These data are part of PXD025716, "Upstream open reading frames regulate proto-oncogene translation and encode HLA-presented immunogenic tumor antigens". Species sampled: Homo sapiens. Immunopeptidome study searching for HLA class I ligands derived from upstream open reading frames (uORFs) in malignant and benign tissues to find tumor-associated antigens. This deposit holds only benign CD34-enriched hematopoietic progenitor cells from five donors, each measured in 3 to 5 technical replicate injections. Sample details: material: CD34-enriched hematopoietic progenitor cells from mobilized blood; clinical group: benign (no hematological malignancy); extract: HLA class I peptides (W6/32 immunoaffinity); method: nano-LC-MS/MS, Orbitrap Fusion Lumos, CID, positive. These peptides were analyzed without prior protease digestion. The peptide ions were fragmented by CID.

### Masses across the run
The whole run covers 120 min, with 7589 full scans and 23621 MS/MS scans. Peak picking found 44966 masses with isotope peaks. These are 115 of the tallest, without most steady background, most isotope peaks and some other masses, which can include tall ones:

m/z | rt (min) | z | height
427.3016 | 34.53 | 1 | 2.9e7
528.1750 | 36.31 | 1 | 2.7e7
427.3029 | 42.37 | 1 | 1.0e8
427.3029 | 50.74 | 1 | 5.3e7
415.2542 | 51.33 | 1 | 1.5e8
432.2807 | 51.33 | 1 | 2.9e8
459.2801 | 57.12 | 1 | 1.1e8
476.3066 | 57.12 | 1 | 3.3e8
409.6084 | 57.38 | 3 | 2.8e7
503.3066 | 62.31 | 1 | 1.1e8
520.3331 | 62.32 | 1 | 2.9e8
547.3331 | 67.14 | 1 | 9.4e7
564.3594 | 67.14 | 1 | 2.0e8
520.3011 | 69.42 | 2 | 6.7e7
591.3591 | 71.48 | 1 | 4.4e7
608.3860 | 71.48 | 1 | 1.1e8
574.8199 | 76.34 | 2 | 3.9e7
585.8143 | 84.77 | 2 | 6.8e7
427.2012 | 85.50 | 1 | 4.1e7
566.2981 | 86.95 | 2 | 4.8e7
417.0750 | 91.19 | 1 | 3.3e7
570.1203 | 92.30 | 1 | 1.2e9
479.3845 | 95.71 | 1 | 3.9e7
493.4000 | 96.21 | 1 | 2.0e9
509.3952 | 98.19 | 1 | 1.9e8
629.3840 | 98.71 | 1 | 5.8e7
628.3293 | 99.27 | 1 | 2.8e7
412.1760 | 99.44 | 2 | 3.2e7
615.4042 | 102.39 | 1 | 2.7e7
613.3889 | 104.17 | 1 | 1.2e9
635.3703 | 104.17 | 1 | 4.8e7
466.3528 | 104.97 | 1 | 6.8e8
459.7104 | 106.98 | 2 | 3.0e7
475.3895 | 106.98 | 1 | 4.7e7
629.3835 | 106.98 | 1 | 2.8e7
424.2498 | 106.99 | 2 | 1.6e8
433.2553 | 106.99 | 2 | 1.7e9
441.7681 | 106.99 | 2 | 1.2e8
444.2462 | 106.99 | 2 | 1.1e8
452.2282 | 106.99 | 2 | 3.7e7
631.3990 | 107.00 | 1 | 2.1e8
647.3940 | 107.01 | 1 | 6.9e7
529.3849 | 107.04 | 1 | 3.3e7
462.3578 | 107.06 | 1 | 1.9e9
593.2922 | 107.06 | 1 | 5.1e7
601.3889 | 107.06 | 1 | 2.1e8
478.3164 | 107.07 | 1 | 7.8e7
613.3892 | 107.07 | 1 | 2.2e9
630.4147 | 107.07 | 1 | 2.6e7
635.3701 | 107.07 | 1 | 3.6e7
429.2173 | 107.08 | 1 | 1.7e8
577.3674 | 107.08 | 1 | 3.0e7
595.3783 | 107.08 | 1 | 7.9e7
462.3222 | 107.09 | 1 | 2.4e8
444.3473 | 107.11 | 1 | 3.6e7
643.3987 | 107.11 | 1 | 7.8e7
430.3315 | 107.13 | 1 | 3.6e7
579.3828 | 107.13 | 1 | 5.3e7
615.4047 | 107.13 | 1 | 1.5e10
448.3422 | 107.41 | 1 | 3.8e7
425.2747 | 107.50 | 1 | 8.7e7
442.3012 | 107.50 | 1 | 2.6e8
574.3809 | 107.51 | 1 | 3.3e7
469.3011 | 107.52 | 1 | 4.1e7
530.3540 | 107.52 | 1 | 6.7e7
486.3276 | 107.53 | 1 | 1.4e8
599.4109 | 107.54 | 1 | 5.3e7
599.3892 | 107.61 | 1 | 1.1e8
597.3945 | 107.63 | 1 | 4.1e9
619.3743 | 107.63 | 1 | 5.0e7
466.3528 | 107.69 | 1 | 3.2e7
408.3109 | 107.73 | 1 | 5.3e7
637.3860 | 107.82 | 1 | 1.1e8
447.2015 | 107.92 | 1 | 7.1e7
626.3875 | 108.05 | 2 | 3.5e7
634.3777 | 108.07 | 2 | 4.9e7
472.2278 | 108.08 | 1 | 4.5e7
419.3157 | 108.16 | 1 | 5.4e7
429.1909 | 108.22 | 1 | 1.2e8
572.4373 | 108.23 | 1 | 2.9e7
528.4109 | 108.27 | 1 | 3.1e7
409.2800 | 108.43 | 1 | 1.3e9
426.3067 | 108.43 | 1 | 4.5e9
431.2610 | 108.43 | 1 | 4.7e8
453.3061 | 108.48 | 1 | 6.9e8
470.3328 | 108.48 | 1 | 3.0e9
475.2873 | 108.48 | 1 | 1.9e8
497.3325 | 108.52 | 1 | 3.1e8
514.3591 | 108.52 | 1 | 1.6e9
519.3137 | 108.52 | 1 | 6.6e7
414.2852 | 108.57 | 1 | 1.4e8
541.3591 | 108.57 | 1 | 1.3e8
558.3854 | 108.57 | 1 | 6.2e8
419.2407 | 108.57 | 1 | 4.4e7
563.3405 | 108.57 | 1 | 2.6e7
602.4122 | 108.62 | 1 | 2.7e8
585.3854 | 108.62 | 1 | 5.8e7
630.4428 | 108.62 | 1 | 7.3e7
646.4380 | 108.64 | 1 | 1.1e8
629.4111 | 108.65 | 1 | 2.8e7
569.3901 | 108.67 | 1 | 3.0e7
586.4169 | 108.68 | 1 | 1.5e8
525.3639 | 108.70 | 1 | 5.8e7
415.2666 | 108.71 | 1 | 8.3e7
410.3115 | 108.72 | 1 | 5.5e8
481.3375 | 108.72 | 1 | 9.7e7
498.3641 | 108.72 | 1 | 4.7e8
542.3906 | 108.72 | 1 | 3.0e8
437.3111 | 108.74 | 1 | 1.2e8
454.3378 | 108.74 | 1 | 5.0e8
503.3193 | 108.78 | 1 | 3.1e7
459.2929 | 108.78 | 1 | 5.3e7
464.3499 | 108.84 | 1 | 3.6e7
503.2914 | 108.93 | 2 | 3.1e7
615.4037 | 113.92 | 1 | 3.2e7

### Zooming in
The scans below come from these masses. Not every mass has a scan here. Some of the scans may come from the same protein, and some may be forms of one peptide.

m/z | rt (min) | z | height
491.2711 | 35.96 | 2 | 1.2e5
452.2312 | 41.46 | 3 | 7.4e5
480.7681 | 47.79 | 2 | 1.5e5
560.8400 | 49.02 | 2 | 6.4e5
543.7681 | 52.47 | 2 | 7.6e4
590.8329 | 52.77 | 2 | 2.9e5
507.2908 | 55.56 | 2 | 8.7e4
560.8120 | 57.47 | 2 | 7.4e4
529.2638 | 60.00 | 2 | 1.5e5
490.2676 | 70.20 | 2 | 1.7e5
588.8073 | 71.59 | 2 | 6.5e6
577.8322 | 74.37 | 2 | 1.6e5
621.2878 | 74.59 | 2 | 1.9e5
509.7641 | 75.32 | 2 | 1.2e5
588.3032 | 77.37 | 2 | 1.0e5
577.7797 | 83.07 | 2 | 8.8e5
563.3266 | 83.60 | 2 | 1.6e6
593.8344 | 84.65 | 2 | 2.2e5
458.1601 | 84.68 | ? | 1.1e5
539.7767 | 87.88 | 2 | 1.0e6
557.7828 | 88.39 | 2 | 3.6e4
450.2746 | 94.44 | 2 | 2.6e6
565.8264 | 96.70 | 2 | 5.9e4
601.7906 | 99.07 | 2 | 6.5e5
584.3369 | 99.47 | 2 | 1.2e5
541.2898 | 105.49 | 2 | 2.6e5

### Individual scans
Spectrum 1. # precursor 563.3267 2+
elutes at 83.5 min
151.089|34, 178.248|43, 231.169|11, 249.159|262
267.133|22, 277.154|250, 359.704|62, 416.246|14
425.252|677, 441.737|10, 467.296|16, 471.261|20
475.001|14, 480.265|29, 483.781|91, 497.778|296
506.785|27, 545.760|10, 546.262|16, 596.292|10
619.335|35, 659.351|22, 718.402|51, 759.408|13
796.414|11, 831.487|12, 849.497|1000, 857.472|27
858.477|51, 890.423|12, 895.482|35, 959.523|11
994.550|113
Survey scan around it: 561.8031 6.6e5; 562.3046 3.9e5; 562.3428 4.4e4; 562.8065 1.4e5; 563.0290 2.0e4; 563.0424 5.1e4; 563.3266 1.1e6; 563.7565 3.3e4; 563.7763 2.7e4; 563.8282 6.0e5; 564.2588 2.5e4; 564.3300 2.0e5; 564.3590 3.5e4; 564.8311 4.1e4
Best hit: IYPWVHVVI
Match probability: 0.99
Peak labels: y2 at 231.17, y4 at 467.30, y7 at 849.50, y7^2 at 425.25, y8^2 at 506.79, b2 at 277.15, b5 at 659.35, b6 at 796.41, b7 at 895.48, b8 at 994.55, b8^2 at 497.78, a2 at 249.16, internal PWVHV at 619.34, internal PWVHVV at 718.40

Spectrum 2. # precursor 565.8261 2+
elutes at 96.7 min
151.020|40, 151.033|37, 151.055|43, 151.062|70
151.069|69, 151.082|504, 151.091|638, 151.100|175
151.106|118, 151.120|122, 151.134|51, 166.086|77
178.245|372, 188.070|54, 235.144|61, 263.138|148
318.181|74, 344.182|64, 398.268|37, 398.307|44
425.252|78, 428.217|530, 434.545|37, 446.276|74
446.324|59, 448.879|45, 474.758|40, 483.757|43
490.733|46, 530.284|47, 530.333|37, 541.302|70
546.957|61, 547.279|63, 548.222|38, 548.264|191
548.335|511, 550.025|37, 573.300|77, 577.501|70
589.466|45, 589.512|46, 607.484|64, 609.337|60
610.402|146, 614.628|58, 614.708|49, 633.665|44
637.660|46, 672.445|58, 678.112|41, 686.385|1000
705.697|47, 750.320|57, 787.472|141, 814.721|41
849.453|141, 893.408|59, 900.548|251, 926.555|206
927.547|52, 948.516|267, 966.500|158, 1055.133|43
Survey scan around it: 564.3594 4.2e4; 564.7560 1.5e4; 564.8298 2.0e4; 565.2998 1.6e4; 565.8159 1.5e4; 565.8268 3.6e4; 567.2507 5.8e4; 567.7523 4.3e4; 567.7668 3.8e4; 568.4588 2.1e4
Best hit: TELDILKLW
Match probability: 0.90
Peak labels: y2 at 318.18, y3 at 446.28, y5 at 672.45, y6 at 787.47, y7 at 900.55, b3 at 344.18, b8 at 926.56

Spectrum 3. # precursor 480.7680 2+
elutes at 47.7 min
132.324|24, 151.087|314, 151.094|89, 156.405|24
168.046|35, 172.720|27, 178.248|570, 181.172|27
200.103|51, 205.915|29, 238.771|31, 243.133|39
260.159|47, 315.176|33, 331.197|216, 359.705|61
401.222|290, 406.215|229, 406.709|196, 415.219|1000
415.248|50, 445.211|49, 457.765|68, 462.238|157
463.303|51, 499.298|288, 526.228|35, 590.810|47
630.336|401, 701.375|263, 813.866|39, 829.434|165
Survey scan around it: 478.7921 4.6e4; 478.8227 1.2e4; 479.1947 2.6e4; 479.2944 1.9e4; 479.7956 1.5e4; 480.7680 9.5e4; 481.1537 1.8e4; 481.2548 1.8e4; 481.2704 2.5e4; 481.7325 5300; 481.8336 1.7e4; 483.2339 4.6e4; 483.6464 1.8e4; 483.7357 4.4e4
Best hit: SARAIMAQL
Match probability: 0.95
Peak labels: y2 at 260.16, y3 at 331.20, y4 at 462.24, b3 at 315.18, b5 at 499.30, b6 at 630.34, b7 at 701.38, b8 at 829.43, b8^2 at 415.22, y2-17 at 243.13, y4-17 at 445.21, b8-18^2 at 406.22, b8-17^2 at 406.71, internal AQ at 200.10

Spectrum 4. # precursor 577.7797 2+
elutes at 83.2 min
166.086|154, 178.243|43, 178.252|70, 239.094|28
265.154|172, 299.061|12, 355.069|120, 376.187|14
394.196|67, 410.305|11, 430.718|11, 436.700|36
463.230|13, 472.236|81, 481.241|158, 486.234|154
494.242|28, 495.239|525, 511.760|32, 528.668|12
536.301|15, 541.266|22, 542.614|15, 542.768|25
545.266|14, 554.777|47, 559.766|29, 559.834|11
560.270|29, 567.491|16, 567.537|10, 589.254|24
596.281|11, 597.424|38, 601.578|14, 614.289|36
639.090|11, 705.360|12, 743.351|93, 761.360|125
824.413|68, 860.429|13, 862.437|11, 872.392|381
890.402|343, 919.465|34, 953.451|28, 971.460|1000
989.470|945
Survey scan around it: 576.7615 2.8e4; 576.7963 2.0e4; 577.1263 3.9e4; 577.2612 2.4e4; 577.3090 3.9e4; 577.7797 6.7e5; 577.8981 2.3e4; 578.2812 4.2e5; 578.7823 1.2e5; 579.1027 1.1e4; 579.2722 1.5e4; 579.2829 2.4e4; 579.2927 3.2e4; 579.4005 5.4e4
Best hit: EYAHLFEVF
Match probability: 0.98
Peak labels: y1 at 166.09, y2 at 265.15, y3 at 394.20, y4 at 541.27, y7 at 862.44, b5 at 614.29, b6 at 761.36, b7 at 890.40, b8 at 989.47, b8^2 at 495.24, y3-18 at 376.19, b5-18 at 596.28, b6-18 at 743.35, b7-18 at 872.39, b7-18^2 at 436.70, b8-18 at 971.46, b8-18^2 at 486.23

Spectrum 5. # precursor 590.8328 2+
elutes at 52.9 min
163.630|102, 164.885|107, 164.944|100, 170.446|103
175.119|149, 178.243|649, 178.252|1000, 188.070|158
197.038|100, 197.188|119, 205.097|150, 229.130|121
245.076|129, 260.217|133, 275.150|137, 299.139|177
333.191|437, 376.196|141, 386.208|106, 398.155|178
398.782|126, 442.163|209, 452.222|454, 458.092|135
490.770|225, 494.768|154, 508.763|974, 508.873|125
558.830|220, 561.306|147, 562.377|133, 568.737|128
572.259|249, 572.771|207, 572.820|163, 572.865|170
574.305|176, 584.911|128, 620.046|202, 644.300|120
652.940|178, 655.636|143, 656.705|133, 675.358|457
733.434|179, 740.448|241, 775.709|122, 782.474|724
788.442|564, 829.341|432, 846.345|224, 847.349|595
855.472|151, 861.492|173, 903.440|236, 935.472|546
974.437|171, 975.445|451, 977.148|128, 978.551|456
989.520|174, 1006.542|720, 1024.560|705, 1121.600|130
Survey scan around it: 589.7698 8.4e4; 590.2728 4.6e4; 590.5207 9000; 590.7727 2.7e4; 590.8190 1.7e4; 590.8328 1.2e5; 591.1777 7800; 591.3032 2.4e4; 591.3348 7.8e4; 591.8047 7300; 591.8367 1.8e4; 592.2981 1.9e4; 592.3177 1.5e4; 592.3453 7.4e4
Best hit: RYQLNLFAR
Match probability: 0.99
Peak labels: y1 at 175.12, y6 at 733.43, y7 at 861.49, y8 at 1024.56, b4 at 561.31, b5 at 675.36, b6 at 788.44, b8 at 1006.54, y2-17 at 229.13, y3-17 at 376.20, b6-17^2 at 386.21, b8-17 at 989.52, b8-18^2 at 494.77, a8 at 978.55

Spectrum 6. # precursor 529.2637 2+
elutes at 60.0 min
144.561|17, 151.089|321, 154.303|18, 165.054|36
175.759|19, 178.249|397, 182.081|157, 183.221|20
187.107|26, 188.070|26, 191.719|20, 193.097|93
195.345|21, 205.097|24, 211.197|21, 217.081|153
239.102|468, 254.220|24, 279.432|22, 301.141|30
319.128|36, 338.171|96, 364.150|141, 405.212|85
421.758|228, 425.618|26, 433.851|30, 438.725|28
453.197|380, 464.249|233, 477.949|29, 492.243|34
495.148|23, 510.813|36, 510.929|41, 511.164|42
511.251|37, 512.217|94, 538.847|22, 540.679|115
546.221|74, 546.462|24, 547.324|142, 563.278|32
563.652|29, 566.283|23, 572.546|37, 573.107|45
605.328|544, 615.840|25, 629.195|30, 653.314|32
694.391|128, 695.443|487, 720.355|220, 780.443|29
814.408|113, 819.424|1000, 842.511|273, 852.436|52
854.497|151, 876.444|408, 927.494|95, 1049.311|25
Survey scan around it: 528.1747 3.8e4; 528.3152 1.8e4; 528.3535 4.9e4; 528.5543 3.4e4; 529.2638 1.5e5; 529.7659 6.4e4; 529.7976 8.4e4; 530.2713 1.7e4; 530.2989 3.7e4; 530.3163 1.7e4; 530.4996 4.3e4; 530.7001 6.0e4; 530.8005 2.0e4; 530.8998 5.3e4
Best hit: KEFSIDVGY
Match probability: 0.99
Peak labels: y1 at 182.08, y2 at 239.10, y3 at 338.17, y4 at 453.20, y5 at 566.28, y6 at 653.31, b3 at 405.21, b4 at 492.24, b5 at 605.33, b6 at 720.36, b7 at 819.42, b8 at 876.44, b8^2 at 438.73, a4 at 464.25
Another precursor seems to contribute: SEFPKPQIL/2 at m/z 529.80, with b2 at 217.08, b3 at 364.15, y6 at 695.44, b7 at 814.41, y7 at 842.51, b8 at 927.49

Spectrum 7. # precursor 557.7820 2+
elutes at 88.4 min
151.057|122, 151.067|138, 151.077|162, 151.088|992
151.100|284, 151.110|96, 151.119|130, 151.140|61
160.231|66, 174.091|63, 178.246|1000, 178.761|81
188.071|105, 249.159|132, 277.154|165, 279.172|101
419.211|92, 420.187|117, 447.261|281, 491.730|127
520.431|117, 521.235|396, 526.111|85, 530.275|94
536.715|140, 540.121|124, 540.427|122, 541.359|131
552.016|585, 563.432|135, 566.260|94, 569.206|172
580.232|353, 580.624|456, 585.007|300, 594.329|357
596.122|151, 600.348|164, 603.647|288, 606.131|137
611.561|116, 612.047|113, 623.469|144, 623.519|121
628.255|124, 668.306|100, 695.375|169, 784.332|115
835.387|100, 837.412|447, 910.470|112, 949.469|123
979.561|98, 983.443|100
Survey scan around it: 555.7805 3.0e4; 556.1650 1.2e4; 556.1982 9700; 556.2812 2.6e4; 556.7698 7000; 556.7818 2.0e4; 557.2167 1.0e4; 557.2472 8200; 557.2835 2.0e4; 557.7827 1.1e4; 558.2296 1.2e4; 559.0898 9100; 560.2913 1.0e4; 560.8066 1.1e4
Best hit: IYAVFTSQW
Match probability: 0.99
Peak labels: y3 at 420.19, y4 at 521.24, y5 at 668.31, b2 at 277.15, b4 at 447.26, b5 at 594.33, b6 at 695.38, b8 at 910.47, a2 at 249.16

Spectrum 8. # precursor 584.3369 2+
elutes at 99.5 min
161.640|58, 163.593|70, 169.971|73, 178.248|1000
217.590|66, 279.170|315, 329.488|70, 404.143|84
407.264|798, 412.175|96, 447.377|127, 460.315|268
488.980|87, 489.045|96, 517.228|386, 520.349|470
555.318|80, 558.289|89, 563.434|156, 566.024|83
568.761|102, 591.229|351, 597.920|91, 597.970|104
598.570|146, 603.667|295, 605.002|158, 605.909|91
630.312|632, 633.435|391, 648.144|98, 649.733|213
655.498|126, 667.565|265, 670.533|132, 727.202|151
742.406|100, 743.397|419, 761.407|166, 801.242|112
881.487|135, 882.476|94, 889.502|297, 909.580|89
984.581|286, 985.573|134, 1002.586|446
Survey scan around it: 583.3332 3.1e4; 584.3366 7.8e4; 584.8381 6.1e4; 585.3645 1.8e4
Best hit: EEYLLLKLF
Match probability: 0.99
Peak labels: y2 at 279.17, y3 at 407.26, y4 at 520.35, y5 at 633.44, y7 at 909.58, b6 at 761.41, b7 at 889.50, b8 at 1002.59, b3-18 at 404.14, b4-18 at 517.23, b5-18 at 630.31, b6-18 at 743.40, b8-18 at 984.58

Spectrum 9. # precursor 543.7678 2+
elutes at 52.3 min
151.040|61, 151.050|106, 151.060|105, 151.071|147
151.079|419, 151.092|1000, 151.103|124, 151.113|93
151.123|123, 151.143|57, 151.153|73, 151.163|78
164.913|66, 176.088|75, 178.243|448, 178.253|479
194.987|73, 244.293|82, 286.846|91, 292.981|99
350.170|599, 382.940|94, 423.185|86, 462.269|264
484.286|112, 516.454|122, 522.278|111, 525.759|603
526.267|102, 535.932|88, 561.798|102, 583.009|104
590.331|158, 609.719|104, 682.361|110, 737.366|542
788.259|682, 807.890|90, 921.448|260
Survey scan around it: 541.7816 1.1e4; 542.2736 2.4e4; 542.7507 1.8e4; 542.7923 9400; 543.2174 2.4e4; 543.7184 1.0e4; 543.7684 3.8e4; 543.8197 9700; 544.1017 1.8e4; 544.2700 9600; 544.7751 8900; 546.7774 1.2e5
Best hit: KYGIQM(+15.99)PSF
Match probability: 0.99
Peak labels: y3 at 350.17, b4 at 462.27, b5 at 590.33, b6 at 737.37, b8 at 921.45

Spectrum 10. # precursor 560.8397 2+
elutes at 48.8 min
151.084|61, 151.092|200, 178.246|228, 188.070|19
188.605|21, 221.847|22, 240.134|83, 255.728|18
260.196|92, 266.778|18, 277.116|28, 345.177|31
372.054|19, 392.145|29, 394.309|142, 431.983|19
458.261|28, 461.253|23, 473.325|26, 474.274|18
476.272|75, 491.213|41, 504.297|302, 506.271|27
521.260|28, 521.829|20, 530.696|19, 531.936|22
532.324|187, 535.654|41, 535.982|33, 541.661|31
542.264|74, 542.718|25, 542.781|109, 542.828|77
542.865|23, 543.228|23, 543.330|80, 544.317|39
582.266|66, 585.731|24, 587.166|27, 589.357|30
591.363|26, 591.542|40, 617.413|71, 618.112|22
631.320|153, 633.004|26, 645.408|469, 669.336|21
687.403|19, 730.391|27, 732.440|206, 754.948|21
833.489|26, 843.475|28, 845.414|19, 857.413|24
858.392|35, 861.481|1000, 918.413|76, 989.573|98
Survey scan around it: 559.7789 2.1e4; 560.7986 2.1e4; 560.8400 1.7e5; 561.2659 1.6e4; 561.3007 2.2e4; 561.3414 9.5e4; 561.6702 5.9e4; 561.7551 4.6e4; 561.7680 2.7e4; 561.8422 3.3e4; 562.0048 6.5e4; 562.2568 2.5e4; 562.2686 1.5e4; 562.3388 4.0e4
Best hit: RYLVISEKL
Match probability: 0.99
Peak labels: y2 at 260.20, y4 at 476.27, y5 at 589.36, b4 at 532.32, b5 at 645.41, b6 at 732.44, b7 at 861.48, b8 at 989.57, y4-18 at 458.26, y8-17^2 at 474.27, b7-18 at 843.48, a5 at 617.41, a7 at 833.49, internal SEK at 345.18

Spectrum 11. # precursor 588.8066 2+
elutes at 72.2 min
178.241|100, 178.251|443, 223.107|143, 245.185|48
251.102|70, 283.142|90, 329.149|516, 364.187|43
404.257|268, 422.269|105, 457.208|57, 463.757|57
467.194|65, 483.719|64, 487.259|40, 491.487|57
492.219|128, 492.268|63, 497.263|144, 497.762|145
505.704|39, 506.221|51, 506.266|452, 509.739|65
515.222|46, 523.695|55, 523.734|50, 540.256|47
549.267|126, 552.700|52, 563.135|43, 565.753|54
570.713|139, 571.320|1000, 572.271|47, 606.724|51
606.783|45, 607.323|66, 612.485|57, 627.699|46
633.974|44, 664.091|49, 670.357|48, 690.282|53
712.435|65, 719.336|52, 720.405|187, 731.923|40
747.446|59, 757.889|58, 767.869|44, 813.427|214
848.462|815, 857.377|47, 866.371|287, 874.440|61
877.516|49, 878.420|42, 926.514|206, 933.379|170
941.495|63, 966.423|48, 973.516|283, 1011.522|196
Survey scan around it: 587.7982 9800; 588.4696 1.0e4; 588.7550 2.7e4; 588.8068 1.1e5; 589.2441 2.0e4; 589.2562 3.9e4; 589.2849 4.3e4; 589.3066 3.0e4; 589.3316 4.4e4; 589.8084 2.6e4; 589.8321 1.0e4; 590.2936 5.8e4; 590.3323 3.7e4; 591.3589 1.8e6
Best hit: SYLSRLQYF
Match probability: 0.99
Peak labels: y2 at 329.15, y3 at 457.21, y6 at 813.43, y7 at 926.51, y7^2 at 463.76, b2 at 251.10, b3 at 364.19, b5 at 607.32, b6 at 720.41, b7 at 848.46, b8 at 1011.52, b8^2 at 506.27, b8-18^2 at 497.26, a2 at 223.11, b8-18^2 isotope at 497.76

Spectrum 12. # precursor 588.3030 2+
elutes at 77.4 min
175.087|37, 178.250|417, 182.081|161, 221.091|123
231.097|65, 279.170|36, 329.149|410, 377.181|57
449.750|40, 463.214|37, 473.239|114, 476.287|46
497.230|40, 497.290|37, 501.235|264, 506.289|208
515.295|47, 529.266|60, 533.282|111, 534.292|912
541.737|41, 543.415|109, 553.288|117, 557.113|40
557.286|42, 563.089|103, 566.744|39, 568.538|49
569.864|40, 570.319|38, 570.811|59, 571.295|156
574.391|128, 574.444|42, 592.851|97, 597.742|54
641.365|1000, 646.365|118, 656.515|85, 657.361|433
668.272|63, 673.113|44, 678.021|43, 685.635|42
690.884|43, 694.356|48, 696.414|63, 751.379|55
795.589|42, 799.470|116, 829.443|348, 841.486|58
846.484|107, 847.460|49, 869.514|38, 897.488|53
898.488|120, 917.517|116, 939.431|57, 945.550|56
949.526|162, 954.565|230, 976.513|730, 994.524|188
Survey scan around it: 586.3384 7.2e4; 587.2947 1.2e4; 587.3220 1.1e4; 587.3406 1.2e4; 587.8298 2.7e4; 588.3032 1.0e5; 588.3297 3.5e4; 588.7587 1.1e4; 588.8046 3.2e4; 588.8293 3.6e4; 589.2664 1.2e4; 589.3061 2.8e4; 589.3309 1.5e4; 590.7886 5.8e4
Best hit: EEFIKSIFY
Match probability: 0.99
Peak labels: y1 at 182.08, y2 at 329.15, y4 at 529.27, y5 at 657.36, y7 at 917.52, b7 at 847.46, b8 at 994.52, b4-18 at 501.24, b7-18 at 829.44, b8-18 at 976.51, a2 at 231.10, internal FIKS at 476.29

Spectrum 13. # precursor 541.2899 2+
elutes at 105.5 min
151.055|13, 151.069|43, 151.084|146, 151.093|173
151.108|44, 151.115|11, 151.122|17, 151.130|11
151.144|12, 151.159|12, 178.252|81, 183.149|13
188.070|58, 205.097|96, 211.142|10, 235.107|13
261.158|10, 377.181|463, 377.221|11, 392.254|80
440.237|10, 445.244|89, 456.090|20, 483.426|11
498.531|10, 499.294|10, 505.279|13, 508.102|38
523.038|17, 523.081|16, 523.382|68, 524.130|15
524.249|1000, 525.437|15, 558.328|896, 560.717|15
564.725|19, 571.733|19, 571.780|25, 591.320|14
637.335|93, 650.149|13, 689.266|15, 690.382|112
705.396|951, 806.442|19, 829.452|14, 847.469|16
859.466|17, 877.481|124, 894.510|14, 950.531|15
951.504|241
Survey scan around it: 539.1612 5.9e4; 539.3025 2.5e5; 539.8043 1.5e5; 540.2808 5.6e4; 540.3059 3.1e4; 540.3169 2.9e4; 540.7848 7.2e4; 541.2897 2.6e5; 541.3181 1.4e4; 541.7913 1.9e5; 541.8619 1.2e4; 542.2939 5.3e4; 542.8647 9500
Best hit: AYPIIFTAW
Match probability: 0.99
Peak labels: y1 at 205.10, y3 at 377.18, y4 at 524.25, y5 at 637.34, y7 at 847.47, b2 at 235.11, b4 at 445.24, b5 at 558.33, b6 at 705.40, b7 at 806.44, b8 at 877.48, y7-18 at 829.45, b8-18 at 859.47, internal PI-28 at 183.15, internal PI at 211.14, internal IF at 261.16

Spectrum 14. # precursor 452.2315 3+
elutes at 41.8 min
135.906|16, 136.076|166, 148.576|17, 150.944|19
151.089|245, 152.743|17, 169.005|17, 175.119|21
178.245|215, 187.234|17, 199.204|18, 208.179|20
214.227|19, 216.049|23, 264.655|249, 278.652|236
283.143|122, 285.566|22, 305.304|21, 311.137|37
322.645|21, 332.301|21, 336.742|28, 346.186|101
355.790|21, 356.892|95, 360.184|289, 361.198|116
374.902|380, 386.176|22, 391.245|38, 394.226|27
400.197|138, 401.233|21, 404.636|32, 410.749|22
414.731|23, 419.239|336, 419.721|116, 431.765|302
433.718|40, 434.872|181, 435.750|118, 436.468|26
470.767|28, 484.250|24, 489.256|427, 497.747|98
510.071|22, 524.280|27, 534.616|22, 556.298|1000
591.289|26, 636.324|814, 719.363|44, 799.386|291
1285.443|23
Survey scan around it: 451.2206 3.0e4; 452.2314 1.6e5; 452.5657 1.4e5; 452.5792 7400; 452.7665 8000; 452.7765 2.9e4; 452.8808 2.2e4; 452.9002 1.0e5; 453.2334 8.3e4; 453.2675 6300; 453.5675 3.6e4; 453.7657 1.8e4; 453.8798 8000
Best hit: RVYHYFQWR
Match probability: 0.99
Peak labels: y1 at 175.12, y2 at 361.20, y3 at 489.26, y4 at 636.32, y5 at 799.39, y5^2 at 400.20, b3 at 419.24, b4 at 556.30, b4^2 at 278.65, b5 at 719.36, b5^2 at 360.18, b6^2 at 433.72, b7^2 at 497.75, b3-18 at 401.23, a3 at 391.25, internal YF-28 at 283.14, internal YF at 311.14, Imm-Y at 136.08

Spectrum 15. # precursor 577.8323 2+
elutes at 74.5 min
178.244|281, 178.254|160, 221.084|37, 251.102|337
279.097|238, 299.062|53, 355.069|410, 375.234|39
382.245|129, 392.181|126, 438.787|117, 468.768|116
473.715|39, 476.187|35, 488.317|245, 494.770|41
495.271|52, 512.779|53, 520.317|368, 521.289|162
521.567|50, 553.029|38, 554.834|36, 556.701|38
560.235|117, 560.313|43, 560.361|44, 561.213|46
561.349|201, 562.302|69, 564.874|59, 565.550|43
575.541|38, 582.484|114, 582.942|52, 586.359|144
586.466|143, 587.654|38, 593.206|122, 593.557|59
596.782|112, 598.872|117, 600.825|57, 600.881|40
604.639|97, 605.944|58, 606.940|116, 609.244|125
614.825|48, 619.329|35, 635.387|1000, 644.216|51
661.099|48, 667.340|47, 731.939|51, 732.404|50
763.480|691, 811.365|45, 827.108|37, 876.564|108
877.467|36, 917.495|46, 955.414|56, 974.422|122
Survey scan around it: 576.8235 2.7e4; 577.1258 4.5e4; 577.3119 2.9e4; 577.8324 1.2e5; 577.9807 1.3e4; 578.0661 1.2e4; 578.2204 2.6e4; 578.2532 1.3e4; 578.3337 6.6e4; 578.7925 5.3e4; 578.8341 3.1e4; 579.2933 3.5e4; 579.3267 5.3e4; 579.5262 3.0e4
Best hit: DYIKFLRSI
Match probability: 0.99
Peak labels: y3 at 375.23, y4 at 488.32, y5 at 635.39, y6 at 763.48, y6^2 at 382.25, y7 at 876.56, y7^2 at 438.79, y8^2 at 520.32, b2 at 279.10, b3 at 392.18, b5 at 667.34, b7^2 at 468.77, a2 at 251.10

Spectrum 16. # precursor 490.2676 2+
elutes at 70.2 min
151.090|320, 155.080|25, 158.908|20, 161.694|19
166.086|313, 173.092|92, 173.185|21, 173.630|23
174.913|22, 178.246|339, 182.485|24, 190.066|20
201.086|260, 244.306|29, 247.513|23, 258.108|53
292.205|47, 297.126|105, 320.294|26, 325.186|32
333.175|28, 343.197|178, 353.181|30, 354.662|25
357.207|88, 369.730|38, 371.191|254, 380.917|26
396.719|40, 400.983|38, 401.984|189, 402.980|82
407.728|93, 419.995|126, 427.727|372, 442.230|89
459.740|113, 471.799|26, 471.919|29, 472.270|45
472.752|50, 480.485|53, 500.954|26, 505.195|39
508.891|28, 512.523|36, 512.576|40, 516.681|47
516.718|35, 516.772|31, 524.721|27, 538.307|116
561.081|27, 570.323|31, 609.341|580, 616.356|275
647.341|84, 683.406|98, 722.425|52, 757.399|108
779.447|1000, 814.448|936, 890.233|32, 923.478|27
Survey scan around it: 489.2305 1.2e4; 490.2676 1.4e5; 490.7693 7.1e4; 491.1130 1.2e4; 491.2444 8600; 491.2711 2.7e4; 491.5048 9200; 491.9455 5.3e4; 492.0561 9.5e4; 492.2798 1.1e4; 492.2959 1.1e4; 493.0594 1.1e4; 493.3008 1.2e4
Best hit: AEGLAKLMF
Match probability: 0.99
Peak labels: y1 at 166.09, y2 at 297.13, y4 at 538.31, y5 at 609.34, y6 at 722.43, y7 at 779.45, b2 at 201.09, b3 at 258.11, b4 at 371.19, b5 at 442.23, b6 at 570.32, b7 at 683.41, b8 at 814.45, b8^2 at 407.73, b4-18 at 353.18, a2 at 173.09, a4 at 343.20

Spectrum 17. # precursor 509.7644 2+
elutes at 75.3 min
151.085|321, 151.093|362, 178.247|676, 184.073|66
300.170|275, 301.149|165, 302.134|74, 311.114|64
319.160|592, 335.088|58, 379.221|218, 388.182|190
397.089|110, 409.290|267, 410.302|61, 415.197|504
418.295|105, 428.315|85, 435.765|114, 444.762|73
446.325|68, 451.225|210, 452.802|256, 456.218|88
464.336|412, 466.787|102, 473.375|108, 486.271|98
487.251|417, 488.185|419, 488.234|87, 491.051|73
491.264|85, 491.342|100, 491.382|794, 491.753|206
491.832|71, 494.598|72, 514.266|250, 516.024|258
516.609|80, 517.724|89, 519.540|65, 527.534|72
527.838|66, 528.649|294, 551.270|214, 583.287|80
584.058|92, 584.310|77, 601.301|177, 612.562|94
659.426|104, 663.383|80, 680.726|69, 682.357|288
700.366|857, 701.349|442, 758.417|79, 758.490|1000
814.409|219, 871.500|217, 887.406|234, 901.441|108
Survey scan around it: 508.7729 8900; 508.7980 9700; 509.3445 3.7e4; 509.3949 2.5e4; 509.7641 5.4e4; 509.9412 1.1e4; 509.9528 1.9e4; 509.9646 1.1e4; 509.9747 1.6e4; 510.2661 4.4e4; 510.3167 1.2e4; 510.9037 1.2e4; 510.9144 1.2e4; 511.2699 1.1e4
Best hit: IWDVSVNSV
Match probability: 0.99
Peak labels: y3 at 319.16, b2 at 300.17, b3 at 415.20, b4 at 514.27, b5 at 601.30, b6 at 700.37, b7 at 814.41, b8 at 901.44, y3-18 at 301.15, y3-17 at 302.13, y5-18 at 487.25, y5-17 at 488.23, y7-18 at 701.35, b5-18 at 583.29, b6-18 at 682.36, a4 at 486.27, internal SVNS at 388.18

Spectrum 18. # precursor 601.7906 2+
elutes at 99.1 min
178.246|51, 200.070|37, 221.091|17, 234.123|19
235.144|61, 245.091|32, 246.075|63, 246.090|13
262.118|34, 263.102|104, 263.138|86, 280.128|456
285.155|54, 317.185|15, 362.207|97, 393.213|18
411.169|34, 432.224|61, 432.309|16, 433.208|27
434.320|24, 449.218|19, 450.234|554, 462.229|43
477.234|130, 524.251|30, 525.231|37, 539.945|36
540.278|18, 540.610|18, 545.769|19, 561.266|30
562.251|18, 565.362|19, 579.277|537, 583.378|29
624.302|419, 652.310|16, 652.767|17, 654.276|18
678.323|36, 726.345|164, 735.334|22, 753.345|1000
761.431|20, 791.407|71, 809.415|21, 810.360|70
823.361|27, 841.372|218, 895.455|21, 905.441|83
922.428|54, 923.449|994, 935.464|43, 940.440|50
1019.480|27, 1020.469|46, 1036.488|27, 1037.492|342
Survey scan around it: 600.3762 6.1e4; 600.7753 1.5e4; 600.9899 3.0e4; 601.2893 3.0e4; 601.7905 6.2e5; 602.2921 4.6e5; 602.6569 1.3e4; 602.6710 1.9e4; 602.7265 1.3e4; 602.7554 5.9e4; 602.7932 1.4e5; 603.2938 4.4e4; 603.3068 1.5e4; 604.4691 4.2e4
Best hit: VYVDFEGINF
Match probability: 0.99
Peak labels: y2 at 280.13, y3 at 393.21, y4 at 450.23, y5 at 579.28, y6 at 726.35, y7 at 841.37, y8 at 940.44, b2 at 263.14, b3 at 362.21, b4 at 477.23, b5 at 624.30, b6 at 753.35, b7 at 810.36, b8 at 923.45, b9 at 1037.49, y2-18 at 262.12, y2-17 at 263.10, y4-18 at 432.22, y4-17 at 433.21, y5-18 at 561.27, y5-17 at 562.25, y7-18 at 823.36, y8-18 at 922.43, b6-18 at 735.33, b8-18 at 905.44, b9-18 at 1019.48, b9-17 at 1020.47, a2 at 235.14, a8 at 895.46, internal GIN at 285.16, internal YVDF at 525.23
Another precursor seems to contribute: VYWTQLNMF/2 at m/z 601.29, with y3 at 411.17, b3 at 449.22, y4 at 524.25, y5 at 652.31, b5 at 678.32, b6 at 791.41, b8 at 1036.49

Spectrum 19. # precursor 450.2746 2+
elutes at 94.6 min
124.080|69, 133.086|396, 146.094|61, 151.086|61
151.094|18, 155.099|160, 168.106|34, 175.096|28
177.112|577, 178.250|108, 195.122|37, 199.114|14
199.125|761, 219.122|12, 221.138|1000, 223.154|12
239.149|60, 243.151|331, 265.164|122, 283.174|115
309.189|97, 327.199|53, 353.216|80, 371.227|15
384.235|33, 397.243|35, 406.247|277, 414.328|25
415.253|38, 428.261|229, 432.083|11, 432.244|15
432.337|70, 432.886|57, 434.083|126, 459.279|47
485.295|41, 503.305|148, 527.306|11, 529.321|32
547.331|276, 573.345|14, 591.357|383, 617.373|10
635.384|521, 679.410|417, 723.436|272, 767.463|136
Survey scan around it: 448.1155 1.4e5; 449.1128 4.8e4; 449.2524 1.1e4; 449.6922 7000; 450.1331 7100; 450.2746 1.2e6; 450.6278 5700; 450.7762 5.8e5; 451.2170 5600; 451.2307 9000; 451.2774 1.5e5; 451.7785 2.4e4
Best hit: none found

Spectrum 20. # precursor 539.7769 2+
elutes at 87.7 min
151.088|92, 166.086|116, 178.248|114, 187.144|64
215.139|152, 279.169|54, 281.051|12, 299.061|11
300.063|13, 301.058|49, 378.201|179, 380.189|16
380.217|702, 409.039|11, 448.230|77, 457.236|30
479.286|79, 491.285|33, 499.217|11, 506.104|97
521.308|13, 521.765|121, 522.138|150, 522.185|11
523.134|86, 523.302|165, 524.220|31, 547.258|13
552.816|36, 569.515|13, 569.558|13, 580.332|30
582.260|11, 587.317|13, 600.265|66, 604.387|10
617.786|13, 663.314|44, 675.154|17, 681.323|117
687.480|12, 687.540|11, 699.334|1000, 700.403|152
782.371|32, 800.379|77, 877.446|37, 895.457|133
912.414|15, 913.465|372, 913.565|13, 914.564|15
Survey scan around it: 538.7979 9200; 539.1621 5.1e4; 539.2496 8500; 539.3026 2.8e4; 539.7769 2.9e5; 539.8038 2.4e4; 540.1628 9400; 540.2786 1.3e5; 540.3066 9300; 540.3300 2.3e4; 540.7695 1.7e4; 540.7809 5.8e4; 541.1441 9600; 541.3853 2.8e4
Best hit: FYSTTVTLF
Match probability: 0.99
Peak labels: y1 at 166.09, y2 at 279.17, y3 at 380.22, y4 at 479.29, y5 at 580.33, b4 at 499.22, b5 at 600.27, b6 at 699.33, b7 at 800.38, b8 at 913.47, b5-18 at 582.26, b6-18 at 681.32, b7-18 at 782.37, b8-18 at 895.46, internal TL-28 at 187.14, internal TL at 215.14

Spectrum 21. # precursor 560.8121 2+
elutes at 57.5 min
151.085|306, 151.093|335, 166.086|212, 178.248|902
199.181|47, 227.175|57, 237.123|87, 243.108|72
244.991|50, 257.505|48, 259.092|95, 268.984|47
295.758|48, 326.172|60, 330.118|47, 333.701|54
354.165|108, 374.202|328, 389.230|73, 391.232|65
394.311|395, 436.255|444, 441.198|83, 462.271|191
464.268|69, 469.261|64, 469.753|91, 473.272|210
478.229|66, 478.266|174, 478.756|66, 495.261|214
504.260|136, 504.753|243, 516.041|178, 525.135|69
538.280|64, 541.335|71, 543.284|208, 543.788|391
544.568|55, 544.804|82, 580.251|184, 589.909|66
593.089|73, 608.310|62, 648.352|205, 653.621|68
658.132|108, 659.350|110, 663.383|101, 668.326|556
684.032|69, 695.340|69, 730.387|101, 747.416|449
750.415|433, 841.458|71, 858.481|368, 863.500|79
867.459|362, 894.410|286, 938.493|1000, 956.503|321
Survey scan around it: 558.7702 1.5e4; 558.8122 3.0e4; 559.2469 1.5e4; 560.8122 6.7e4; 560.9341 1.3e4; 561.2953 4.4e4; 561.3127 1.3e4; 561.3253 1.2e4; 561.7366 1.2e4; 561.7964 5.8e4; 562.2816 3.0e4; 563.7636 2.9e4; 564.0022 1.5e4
Best hit: VYKAWVNQL
Match probability: 0.99
Peak labels: y3 at 374.20, y4 at 473.27, y5 at 659.35, y6 at 730.39, y7 at 858.48, b3 at 391.23, b4 at 462.27, b5 at 648.35, b6 at 747.42, b8^2 at 495.26, y7-17 at 841.46
Another precursor seems to contribute: EEISNLKAAF/2 at m/z 561.30, with y1 at 166.09, y2 at 237.12, b2 at 259.09, y4 at 436.26, y6 at 663.38, y7 at 750.42, y8 at 863.50, b9 at 956.50

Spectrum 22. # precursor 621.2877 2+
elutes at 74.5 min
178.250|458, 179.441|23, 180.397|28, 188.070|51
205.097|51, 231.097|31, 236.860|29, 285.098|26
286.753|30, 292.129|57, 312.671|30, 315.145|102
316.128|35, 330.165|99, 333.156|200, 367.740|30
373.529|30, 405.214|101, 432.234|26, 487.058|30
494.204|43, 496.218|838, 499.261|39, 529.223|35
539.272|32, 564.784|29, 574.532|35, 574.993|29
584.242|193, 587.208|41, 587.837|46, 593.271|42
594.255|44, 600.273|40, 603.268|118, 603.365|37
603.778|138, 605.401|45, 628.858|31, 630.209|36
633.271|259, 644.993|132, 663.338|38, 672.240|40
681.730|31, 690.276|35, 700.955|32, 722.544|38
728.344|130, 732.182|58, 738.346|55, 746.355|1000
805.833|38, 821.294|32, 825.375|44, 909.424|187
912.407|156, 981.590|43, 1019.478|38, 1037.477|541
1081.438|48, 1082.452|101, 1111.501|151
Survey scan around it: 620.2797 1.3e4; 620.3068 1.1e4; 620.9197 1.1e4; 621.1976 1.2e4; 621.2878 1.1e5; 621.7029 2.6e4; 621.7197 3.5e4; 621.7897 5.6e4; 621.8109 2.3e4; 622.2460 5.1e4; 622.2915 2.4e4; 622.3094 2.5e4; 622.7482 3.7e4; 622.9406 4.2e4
Best hit: TEVSSEIYQW
Match probability: 0.99
Peak labels: y1 at 205.10, y2 at 333.16, y3 at 496.22, y5 at 738.35, y6 at 825.38, y7 at 912.41, b2 at 231.10, b3 at 330.17, b6 at 633.27, b7 at 746.36, b8 at 909.42, b9 at 1037.48, y2-18 at 315.15, y2-17 at 316.13, b7-18 at 728.34, internal YQ at 292.13, internal IYQ at 405.21

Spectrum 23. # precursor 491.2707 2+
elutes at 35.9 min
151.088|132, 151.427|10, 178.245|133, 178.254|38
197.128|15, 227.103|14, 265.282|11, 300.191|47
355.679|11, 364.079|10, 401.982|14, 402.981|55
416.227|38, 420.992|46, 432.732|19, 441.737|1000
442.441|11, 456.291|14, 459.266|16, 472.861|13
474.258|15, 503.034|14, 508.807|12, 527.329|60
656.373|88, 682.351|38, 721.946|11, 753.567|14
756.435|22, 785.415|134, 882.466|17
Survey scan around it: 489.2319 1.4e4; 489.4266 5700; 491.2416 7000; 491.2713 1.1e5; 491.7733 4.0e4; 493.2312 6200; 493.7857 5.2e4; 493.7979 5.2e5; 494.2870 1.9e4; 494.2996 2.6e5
Best hit: VPEEARPAL
Match probability: 0.99
Peak labels: y3 at 300.19, y4 at 456.29, y5 at 527.33, y6 at 656.37, y7 at 785.42, y8 at 882.47, y8^2 at 441.74, b2 at 197.13, b6 at 682.35, y8-18^2 at 432.73, internal PE at 227.10

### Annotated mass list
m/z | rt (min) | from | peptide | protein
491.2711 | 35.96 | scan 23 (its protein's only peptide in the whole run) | VPEEARPAL | DCAF15 (rests on one peptide)
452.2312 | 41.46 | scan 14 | RVYHYFQWR | COX14
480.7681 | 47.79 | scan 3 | SARAIMAQL | CTNNA1 (or a close relative)
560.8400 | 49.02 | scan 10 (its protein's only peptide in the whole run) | RYLVISEKL | LRRC42 (rests on one peptide)
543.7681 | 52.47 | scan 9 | KYGIQM(+15.99)PSF | IQGAP2
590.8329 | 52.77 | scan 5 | RYQLNLFAR | ITPR1 (or a close relative)
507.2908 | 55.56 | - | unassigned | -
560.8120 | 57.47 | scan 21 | VYKAWVNQL | IQGAP2
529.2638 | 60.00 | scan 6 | KEFSIDVGY | ACTR3
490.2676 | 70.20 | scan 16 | AEGLAKLMF | NCAPG
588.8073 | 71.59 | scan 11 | SYLSRLQYF | IQGAP2
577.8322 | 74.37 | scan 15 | DYIKFLRSI | HDAC1
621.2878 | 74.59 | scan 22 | TEVSSEIYQW | SATB1
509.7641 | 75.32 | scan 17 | IWDVSVNSV | WDR1
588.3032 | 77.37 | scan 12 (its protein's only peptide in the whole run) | EEFIKSIFY | RAD54B (rests on one peptide)
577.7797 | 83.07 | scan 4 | EYAHLFEVF | ZNF317
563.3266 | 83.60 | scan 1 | IYPWVHVVI | HPS3
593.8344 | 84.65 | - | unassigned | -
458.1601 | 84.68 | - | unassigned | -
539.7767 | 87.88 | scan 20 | FYSTTVTLF | IGHM
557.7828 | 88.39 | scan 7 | IYAVFTSQW | SEMA4A
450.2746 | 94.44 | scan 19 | likely an ethoxylated polymer, one of a series with steps of C2H4O | -
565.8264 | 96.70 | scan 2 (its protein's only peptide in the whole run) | TELDILKLW | LYPLAL1 (rests on one peptide)
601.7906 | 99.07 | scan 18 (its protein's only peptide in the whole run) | VYVDFEGINF | KMT2B (rests on one peptide)
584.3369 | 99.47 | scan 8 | EEYLLLKLF | IQGAP2
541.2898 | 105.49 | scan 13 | AYPIIFTAW | ARMC6

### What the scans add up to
- Scans 8, 9, 11 and 21: 4 peptides of Ras GTPase-activating-like protein IQGAP2 (IQGAP2, Q13576). These scans cover residues 188-196, 739-747, 931-939 and 1007-1015 of its 1575 residues.